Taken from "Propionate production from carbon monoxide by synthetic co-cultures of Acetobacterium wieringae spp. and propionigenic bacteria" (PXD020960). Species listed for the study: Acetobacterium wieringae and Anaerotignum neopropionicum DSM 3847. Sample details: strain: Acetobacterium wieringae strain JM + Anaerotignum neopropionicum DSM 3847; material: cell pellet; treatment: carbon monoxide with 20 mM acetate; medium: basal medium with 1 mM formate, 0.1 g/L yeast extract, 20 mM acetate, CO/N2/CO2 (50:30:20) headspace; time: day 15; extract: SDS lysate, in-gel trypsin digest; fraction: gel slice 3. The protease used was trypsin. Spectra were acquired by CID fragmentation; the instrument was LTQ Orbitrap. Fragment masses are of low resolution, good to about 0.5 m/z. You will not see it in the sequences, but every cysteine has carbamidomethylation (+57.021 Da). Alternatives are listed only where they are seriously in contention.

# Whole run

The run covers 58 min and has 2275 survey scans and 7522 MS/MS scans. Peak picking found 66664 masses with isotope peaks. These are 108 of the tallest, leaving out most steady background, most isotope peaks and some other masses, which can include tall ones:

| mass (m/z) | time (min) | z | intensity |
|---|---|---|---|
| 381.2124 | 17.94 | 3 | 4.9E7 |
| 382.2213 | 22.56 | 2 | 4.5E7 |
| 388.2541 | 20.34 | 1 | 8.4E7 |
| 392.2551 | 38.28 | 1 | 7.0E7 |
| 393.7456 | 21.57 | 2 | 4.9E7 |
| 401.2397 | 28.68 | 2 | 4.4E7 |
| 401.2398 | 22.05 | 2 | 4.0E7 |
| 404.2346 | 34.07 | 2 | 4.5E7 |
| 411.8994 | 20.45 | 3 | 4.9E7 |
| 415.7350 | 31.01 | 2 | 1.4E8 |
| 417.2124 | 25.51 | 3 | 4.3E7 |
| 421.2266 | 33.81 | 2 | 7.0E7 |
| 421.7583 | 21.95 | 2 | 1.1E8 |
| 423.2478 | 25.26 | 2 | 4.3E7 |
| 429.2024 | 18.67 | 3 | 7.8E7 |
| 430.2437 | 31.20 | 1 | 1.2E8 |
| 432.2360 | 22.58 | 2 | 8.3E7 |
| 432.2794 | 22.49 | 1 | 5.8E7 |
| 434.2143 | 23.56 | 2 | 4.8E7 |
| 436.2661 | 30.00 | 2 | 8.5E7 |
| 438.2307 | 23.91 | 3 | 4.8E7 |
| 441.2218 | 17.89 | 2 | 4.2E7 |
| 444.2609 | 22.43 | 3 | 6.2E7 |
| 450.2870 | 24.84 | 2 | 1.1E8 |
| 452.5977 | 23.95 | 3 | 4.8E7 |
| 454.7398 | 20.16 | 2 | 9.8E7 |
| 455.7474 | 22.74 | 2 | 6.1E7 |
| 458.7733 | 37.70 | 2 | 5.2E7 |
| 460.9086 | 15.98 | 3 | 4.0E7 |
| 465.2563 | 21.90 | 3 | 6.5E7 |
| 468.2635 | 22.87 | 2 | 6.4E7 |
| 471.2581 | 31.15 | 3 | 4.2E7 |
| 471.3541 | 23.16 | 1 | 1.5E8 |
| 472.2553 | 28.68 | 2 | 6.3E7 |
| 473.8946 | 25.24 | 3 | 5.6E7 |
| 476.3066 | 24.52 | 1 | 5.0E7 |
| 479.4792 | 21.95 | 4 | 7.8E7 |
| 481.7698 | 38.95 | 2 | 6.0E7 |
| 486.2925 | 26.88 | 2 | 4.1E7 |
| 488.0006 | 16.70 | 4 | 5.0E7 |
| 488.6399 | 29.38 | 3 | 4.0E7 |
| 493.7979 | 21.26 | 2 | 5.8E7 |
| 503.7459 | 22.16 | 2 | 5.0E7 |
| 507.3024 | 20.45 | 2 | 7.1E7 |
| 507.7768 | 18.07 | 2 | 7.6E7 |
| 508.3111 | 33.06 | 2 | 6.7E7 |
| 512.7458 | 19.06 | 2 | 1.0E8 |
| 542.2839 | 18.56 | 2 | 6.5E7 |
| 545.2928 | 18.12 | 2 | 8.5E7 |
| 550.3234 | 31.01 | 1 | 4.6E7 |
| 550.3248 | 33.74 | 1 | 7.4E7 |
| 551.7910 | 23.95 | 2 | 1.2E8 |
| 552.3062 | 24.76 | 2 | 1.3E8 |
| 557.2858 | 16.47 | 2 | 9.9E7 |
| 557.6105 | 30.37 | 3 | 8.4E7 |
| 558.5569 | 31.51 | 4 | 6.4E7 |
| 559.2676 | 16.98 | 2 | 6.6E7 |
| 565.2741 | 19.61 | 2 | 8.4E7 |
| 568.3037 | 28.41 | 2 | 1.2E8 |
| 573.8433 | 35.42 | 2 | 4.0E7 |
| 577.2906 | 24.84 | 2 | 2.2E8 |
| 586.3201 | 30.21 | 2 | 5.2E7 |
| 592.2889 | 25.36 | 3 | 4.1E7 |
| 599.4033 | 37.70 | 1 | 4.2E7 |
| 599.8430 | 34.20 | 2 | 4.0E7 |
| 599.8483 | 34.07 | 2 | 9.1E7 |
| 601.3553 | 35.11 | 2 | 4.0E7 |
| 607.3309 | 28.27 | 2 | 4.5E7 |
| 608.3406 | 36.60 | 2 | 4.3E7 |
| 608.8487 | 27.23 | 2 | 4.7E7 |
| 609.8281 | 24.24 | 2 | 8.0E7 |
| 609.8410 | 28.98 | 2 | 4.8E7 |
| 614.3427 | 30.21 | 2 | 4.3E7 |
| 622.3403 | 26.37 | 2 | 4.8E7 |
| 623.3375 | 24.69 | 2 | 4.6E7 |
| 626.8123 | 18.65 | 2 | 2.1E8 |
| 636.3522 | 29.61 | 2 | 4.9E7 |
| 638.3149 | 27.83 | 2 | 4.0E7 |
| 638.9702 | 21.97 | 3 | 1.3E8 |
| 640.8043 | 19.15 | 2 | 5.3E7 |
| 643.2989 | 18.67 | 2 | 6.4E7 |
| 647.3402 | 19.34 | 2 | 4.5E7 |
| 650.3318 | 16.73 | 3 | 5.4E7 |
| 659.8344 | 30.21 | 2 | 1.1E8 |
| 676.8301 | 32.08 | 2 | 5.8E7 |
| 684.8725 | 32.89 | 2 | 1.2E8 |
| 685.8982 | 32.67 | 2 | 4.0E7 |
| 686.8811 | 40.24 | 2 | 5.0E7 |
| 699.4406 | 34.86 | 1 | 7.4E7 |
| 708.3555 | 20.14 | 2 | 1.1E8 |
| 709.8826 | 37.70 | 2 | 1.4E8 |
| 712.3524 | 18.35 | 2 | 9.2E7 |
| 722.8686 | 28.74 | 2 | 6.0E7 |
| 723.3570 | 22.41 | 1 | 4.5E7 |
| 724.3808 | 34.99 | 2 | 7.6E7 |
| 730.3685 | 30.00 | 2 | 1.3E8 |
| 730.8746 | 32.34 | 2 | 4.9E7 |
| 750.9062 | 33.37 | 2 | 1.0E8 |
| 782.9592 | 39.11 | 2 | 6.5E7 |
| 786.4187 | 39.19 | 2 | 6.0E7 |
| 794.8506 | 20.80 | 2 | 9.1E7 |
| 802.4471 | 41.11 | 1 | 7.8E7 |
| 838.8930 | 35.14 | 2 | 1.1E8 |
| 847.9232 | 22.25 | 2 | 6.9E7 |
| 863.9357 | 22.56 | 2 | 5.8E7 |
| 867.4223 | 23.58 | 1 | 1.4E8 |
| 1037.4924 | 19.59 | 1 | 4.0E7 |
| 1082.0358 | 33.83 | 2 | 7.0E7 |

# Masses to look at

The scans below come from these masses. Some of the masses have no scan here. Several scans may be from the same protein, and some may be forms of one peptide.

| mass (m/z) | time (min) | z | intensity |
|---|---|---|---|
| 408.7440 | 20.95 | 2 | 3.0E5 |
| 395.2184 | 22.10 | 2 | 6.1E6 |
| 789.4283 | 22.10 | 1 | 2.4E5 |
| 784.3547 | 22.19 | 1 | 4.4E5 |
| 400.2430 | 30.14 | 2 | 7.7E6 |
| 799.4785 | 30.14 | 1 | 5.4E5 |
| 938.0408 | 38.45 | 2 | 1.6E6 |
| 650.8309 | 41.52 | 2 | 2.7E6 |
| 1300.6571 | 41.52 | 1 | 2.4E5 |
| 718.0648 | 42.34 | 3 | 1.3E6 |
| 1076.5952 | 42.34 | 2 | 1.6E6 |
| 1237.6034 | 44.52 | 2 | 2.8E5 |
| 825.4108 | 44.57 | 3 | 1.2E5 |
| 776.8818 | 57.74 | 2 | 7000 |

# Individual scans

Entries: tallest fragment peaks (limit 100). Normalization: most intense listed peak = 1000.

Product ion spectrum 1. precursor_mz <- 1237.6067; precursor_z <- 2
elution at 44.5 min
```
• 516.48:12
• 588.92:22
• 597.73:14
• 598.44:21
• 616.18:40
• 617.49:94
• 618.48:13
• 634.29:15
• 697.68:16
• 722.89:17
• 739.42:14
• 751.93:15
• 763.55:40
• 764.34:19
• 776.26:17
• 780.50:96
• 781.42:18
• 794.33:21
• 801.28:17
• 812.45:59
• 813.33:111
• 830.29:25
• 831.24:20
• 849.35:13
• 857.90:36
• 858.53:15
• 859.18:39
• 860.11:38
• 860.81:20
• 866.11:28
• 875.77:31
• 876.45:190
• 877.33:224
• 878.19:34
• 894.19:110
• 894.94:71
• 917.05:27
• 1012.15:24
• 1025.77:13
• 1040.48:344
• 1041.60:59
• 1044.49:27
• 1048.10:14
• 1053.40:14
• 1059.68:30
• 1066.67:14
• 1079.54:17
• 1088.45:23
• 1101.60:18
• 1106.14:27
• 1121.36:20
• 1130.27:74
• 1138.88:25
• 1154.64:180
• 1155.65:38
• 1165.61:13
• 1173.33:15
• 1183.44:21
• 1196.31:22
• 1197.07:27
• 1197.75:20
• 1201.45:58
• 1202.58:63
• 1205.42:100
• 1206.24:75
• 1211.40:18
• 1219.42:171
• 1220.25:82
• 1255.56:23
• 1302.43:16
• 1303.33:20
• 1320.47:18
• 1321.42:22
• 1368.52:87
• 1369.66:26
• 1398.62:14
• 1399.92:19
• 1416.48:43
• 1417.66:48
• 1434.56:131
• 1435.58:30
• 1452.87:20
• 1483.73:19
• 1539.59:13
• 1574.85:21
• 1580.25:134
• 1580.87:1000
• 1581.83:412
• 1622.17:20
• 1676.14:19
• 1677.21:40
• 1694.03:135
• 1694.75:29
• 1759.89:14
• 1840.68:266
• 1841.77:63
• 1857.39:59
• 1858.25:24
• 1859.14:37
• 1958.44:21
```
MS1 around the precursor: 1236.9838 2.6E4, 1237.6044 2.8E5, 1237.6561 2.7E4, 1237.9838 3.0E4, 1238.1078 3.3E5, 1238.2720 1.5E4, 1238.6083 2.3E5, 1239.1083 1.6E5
Peptide matches:
- TNTM(ox)GIM(ox)IPDITNPYYTEIVR (confidence 99%)
Source protein: Catabolite control protein A (ccpA, A0A1F2PIY2, Acetobacterium wieringae)
Peak identities: 616.18 = b6-H2O, 617.49 = y5, 618.48 = y5 isotope, 780.50 = y6, 781.42 = y6 isotope, 876.45 = b8-H2O, 877.33 = b8-NH3, 878.19 = b8-NH3 isotope, 894.19 = b8, 1040.48 = y8, 1041.60 = y8 isotope, 1088.45 = b10-H2O, 1154.64 = y9, 1155.65 = y9 isotope, 1201.45 = b11-H2O, 1202.58 = b11-NH3, 1219.42 = b11, 1220.25 = b11 isotope, 1255.56 = y10, 1368.52 = y11, 1369.66 = y11 isotope, 1416.48 = b13-H2O, 1417.66 = b13-NH3, 1434.56 = b13, 1435.58 = b13 isotope, 1580.87 = y13, 1581.83 = y13 isotope, 1694.03 = y14, 1694.75 = b15, 1840.68 = y15 or b16-NH3

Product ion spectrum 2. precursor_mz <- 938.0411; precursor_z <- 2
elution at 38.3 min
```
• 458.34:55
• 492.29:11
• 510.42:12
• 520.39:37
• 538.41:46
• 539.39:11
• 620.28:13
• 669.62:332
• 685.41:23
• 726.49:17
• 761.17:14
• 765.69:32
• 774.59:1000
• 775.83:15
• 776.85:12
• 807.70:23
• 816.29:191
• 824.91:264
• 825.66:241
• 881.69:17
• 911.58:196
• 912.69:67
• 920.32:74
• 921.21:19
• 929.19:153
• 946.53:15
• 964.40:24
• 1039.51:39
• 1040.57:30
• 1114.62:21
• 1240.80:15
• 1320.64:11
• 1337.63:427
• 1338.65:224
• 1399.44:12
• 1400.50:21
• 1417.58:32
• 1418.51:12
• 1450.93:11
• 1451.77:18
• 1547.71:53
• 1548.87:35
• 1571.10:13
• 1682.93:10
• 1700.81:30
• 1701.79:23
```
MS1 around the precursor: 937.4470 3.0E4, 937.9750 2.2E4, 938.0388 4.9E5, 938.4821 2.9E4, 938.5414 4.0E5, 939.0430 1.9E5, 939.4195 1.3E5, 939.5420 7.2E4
Peptide matches:
- ILTPLPSNQPENIGLIR (confidence 99%)
Source protein: Prephenate dehydrogenase (FXB42_12895, A0A5D0WJ02, Acetobacterium wieringae)
Peak identities: 458.34 = y4, 538.41 = b5, 539.39 = b5 isotope, 669.62 = y12++, 685.41 = y6, 774.59 = y14++, 816.29 = y15-H2O++ or y15-NH3++, 824.91 = y15++, 911.58 = y8, 912.69 = y8 isotope, 929.19 = p-H2O++, 964.40 = b9, 1039.51 = y9, 1040.57 = y9 isotope, 1337.63 = y12, 1338.65 = y12 isotope, 1400.50 = b13-NH3, 1417.58 = b13, 1418.51 = b13 isotope, 1547.71 = y14, 1548.87 = y14 isotope, 1700.81 = b16, 1701.79 = b16 isotope

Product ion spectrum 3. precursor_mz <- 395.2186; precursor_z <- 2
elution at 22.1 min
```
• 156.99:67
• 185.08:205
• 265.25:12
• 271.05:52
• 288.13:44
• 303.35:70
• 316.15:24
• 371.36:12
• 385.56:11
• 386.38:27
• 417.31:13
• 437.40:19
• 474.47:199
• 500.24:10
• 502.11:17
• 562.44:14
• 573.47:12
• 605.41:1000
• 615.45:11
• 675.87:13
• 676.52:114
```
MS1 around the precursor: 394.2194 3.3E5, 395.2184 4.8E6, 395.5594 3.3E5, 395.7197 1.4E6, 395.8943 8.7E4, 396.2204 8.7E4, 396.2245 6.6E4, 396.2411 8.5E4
Peptide matches:
- IAMGEIR (confidence 99%)
Source protein: Prephenate dehydrogenase (FXB42_12895, A0A5D0WJ02, Acetobacterium wieringae)
Peak identities: 185.08 = b2, 271.05 = y2-NH3, 303.35 = y5++, 316.15 = b3, 386.38 = p-H2O++, 417.31 = y3, 474.47 = y4, 605.41 = y5, 676.52 = y6

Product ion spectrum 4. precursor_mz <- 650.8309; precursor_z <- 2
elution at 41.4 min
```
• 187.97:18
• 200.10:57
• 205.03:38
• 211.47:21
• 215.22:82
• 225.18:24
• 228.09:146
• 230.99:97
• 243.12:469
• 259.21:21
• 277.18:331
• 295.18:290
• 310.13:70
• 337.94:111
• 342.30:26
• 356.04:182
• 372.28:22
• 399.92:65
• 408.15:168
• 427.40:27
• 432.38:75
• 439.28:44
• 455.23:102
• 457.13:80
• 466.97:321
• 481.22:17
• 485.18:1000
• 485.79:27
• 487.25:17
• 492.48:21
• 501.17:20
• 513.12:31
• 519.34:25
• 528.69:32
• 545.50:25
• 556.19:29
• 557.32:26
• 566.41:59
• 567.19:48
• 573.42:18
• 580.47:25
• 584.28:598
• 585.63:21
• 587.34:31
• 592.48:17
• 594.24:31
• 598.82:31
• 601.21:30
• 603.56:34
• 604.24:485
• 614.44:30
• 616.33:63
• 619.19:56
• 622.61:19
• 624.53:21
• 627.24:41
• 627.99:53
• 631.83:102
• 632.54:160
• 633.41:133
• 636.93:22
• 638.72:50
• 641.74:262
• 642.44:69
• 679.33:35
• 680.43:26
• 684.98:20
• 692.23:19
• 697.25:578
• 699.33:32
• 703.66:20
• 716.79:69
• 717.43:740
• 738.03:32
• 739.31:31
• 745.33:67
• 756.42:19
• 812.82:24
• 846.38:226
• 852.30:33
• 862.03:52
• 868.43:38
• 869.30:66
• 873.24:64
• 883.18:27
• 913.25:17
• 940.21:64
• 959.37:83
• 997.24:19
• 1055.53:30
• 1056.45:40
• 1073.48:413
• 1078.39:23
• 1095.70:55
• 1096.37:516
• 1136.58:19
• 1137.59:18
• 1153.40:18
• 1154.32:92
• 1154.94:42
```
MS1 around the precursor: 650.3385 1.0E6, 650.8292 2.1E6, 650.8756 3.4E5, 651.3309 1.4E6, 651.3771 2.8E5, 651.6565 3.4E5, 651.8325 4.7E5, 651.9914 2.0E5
Peptide matches:
- ALDQGVIDQGVW (confidence 99%)
Source protein: Prephenate dehydrogenase (FXB42_12895, A0A5D0WJ02, Acetobacterium wieringae)
Peak identities: 205.03 = y1, 457.13 = a5, 485.18 = b5, 584.28 = b6, 604.24 = y5, 641.74 = p-H2O++, 679.33 = b7-H2O, 697.25 = b7, 699.33 = y6-H2O, 717.43 = y6, 1096.37 = b11

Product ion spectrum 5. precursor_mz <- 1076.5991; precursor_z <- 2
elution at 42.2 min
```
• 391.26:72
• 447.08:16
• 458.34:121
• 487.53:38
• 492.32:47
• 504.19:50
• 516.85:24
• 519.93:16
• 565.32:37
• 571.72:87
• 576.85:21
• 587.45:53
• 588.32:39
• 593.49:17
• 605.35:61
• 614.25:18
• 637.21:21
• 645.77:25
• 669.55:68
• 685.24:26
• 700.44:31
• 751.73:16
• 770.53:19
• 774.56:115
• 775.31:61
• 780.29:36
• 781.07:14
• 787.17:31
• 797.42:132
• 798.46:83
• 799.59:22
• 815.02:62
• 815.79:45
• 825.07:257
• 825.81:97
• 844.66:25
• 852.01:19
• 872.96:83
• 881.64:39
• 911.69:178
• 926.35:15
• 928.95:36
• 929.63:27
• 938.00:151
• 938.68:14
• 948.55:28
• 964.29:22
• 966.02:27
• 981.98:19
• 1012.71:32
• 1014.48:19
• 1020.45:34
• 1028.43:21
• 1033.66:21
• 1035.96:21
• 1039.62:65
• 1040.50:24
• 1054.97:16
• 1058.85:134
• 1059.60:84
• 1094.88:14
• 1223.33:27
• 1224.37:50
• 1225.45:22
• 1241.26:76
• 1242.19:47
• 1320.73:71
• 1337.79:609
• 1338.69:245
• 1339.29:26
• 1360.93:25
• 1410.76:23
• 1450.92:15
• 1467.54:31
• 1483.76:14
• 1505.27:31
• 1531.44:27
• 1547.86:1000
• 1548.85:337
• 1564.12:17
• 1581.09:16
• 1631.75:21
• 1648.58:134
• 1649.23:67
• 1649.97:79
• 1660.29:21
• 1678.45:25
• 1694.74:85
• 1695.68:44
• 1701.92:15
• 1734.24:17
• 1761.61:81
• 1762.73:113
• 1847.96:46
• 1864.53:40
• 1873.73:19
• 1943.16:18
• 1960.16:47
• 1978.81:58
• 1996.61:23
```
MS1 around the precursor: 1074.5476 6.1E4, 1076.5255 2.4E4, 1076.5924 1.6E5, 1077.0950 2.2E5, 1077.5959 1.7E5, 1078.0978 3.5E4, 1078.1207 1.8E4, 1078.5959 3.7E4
Relative to scan 2, this peptide measures about 277.12 Da heavier. Recurring here: scan 2's y4, y8, y9, y12, y12++, y14, y14++ and y15++. Shifted by that mass: scan 2's b13 to 1694.74 (b15 here).
Peptide matches:
- NYILTPLPSNQPENIGLIR (confidence 99%)
Source protein: Prephenate dehydrogenase (FXB42_12895, A0A5D0WJ02, Acetobacterium wieringae)
Peak identities: 391.26 = b3, 458.34 = y4, 504.19 = b4, 571.72 = y5, 587.45 = b5-H2O, 605.35 = b5, 669.55 = y12++, 774.56 = y14++, 797.42 = b7-H2O or y7-NH3, 825.07 = y15++, 872.96 = y16-H2O++ or y16-NH3++, 881.64 = y16++, 911.69 = y8, 938.00 = y17++, 1039.62 = y9, 1040.50 = y9 isotope, 1337.79 = y12, 1547.86 = y14, 1548.85 = y14 isotope, 1694.74 = b15, 1695.68 = b15 isotope, 1847.96 = b17-NH3, 1960.16 = b18-H2O

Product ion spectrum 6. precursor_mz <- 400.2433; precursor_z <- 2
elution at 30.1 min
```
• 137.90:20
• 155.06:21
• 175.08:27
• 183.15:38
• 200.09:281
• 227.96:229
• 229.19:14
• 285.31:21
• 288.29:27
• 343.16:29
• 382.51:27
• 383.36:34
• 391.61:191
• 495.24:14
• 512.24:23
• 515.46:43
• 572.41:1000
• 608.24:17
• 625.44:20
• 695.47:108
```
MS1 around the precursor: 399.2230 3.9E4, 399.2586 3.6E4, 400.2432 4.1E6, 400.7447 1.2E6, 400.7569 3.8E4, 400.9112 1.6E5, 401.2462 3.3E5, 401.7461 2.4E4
Peptide matches:
- NLGNLLR (confidence 90%)
Source protein: Prephenate dehydrogenase (FXB42_12895, A0A5D0WJ02, Acetobacterium wieringae)
Peak identities: 175.08 = y1, 200.09 = a2, 227.96 = b2, 285.31 = b3, 288.29 = y2, 343.16 = y6++, 383.36 = y3-H2O, 391.61 = p-H2O++, 495.24 = b5-NH3, 512.24 = b5, 515.46 = y4, 572.41 = y5, 625.44 = b6

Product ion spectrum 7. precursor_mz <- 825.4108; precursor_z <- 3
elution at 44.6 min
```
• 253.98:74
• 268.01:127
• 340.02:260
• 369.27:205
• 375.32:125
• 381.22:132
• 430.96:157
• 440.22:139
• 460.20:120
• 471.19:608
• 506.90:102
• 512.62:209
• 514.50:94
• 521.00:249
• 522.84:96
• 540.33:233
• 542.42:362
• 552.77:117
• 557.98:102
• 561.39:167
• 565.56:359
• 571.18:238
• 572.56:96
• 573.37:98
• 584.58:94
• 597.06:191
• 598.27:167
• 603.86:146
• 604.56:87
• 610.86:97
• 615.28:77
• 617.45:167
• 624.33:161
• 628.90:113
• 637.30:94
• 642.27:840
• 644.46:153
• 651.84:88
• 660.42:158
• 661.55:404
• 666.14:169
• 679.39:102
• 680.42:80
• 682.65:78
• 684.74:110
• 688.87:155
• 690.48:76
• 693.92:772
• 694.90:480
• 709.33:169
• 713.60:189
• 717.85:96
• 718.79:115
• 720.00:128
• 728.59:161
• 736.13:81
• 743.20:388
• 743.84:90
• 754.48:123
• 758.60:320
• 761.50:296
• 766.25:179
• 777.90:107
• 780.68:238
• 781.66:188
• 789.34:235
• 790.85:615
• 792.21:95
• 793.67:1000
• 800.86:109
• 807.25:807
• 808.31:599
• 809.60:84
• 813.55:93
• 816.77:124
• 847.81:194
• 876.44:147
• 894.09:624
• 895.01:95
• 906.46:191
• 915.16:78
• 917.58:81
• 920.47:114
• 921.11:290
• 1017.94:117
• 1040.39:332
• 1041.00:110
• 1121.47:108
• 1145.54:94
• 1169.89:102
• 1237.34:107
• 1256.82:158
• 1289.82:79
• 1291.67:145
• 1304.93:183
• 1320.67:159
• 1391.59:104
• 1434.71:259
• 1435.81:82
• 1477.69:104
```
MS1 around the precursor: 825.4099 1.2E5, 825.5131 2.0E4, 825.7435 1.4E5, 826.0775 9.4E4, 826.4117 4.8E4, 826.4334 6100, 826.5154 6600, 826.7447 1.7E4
Same neutral mass as scan 1, in a different charge state and at about the same time. Recurring here: scan 1's b8, b13 and y8.
Peptide matches:
- TNTM(ox)GIM(ox)IPDITNPYYTEIVR (confidence 90%)
Source protein: Catabolite control protein A (ccpA, A0A1F2PIY2, Acetobacterium wieringae)
Peak identities: 521.00 = b5, 651.84 = b12-H2O++, 684.74 = y11++, 717.85 = b13++, 766.25 = b14++, 790.85 = y13++, 847.81 = b15++ or y14++, 894.09 = b8, 895.01 = b8 isotope, 921.11 = y15++, 1040.39 = y8, 1320.67 = b12, 1434.71 = b13, 1435.81 = b13 isotope

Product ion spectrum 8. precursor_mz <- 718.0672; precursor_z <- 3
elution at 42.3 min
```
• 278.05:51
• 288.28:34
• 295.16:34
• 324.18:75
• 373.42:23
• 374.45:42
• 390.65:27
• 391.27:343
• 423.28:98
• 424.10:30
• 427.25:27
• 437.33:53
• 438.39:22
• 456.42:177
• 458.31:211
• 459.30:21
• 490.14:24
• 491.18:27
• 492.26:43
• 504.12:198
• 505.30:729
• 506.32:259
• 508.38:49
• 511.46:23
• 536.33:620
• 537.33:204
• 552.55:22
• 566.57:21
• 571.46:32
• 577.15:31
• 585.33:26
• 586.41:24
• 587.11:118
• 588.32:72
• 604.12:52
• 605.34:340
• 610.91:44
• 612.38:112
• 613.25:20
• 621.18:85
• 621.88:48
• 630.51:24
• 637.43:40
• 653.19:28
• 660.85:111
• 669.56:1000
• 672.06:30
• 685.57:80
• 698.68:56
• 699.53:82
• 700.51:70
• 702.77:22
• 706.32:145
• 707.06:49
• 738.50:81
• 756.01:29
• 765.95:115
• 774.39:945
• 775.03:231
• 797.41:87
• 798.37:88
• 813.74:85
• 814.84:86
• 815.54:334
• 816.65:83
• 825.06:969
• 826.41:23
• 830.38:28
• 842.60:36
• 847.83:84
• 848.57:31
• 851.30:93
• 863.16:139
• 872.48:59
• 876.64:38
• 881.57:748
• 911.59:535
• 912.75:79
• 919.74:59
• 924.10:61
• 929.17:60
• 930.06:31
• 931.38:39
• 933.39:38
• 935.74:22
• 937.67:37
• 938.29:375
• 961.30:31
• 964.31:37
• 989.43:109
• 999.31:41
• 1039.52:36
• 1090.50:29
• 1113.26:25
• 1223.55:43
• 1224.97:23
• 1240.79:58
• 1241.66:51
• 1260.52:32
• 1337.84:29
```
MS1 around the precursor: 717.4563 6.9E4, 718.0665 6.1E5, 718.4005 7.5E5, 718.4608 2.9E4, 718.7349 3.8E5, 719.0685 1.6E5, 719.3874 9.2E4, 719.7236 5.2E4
The same neutral mass as scan 5, in a different charge state and at about the same time. Shared peaks include scan 5's y8, y9, y12, y12++, y14++, y15++, y16++ and y17++.
Peptide matches:
- NYILTPLPSNQPENIGLIR (confidence 99%)
Source protein: Prephenate dehydrogenase (FXB42_12895, A0A5D0WJ02, Acetobacterium wieringae)
Peak identities: 278.05 = b2, 288.28 = y2, 391.27 = b3, 456.42 = y8++, 458.31 = y4, 459.30 = y4 isotope, 571.46 = y5, 605.34 = b5, 621.18 = y11++ or b11++, 669.56 = y12++, 685.57 = y6, 774.39 = y14++, 797.41 = b7-H2O or y7-NH3, 798.37 = b7-NH3, 815.54 = b7, 816.65 = b7 isotope, 825.06 = y15++, 847.83 = b15++, 881.57 = y16++, 911.59 = y8, 912.75 = y8 isotope, 938.29 = y17++, 989.43 = b18++, 1039.52 = y9, 1240.79 = y11, 1337.84 = y12

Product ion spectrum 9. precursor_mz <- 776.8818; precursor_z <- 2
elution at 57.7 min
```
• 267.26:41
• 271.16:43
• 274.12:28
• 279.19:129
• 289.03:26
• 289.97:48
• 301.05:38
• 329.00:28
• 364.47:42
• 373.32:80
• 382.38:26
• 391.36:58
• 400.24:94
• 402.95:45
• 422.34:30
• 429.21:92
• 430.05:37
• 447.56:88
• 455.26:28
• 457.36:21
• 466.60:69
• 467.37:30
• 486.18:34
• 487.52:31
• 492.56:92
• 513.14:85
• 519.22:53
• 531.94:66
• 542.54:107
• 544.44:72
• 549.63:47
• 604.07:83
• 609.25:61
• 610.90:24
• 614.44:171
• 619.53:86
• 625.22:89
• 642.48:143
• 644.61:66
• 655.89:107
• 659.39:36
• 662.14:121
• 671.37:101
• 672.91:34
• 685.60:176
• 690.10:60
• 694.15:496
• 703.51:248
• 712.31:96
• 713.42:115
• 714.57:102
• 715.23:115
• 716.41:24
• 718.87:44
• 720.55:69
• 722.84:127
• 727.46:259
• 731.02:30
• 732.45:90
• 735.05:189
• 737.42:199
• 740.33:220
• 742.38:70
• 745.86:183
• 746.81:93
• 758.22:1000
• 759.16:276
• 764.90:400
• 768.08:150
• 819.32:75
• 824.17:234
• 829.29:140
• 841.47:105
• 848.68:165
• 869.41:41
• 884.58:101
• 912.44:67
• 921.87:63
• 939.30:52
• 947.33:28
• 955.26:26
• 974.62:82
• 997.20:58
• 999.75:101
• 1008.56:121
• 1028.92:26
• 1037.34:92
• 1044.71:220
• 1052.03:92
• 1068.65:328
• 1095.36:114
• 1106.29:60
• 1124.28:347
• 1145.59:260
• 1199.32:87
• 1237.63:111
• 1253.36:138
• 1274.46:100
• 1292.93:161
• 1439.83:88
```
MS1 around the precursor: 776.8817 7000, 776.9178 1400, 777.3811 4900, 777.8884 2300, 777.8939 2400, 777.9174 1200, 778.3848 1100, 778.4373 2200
Peptide matches:
- IAMINAPM(ox)WTELF (confidence 98%)
Source protein: Prephenate dehydrogenase (FXB42_12895, A0A5D0WJ02, Acetobacterium wieringae)
Peak identities: 279.19 = y2, 429.21 = b4, 430.05 = b4 isotope, 614.44 = b6, 768.08 = p-H2O++, 841.47 = b8-NH3, 1044.71 = b9, 1124.28 = y9, 1145.59 = b10, 1237.63 = y10, 1274.46 = b11, 1439.83 = y12

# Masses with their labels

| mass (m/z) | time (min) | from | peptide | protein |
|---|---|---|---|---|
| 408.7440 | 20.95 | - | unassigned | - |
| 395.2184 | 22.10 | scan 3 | IAMGEIR | Prephenate dehydrogenase (A0A5D0WJ02) |
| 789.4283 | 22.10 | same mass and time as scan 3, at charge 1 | IAMGEIR | Prephenate dehydrogenase (A0A5D0WJ02) |
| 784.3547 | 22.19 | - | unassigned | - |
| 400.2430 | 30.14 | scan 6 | NLGNLLR | Prephenate dehydrogenase (A0A5D0WJ02) |
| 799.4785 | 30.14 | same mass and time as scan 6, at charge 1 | NLGNLLR | Prephenate dehydrogenase (A0A5D0WJ02) |
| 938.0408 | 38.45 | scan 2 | ILTPLPSNQPENIGLIR | Prephenate dehydrogenase (A0A5D0WJ02) |
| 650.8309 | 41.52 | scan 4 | ALDQGVIDQGVW | Prephenate dehydrogenase (A0A5D0WJ02) |
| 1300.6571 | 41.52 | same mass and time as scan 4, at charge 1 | ALDQGVIDQGVW | Prephenate dehydrogenase (A0A5D0WJ02) |
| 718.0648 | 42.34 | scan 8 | NYILTPLPSNQPENIGLIR | Prephenate dehydrogenase (A0A5D0WJ02) |
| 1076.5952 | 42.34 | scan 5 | NYILTPLPSNQPENIGLIR | Prephenate dehydrogenase (A0A5D0WJ02) |
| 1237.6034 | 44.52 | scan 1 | TNTM(ox)GIM(ox)IPDITNPYYTEIVR | ccpA |
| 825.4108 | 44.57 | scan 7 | TNTM(ox)GIM(ox)IPDITNPYYTEIVR | ccpA |
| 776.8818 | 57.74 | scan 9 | IAMINAPM(ox)WTELF | Prephenate dehydrogenase (A0A5D0WJ02) |

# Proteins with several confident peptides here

- Scans 2, 3, 4, 5, 6, 8 and 9: 6 peptides of Prephenate dehydrogenase (FXB42_12895, A0A5D0WJ02, Acetobacterium wieringae). These scans cover residues 46-57, 111-117, 148-166, 226-238 and 283-289 of its 297 residues.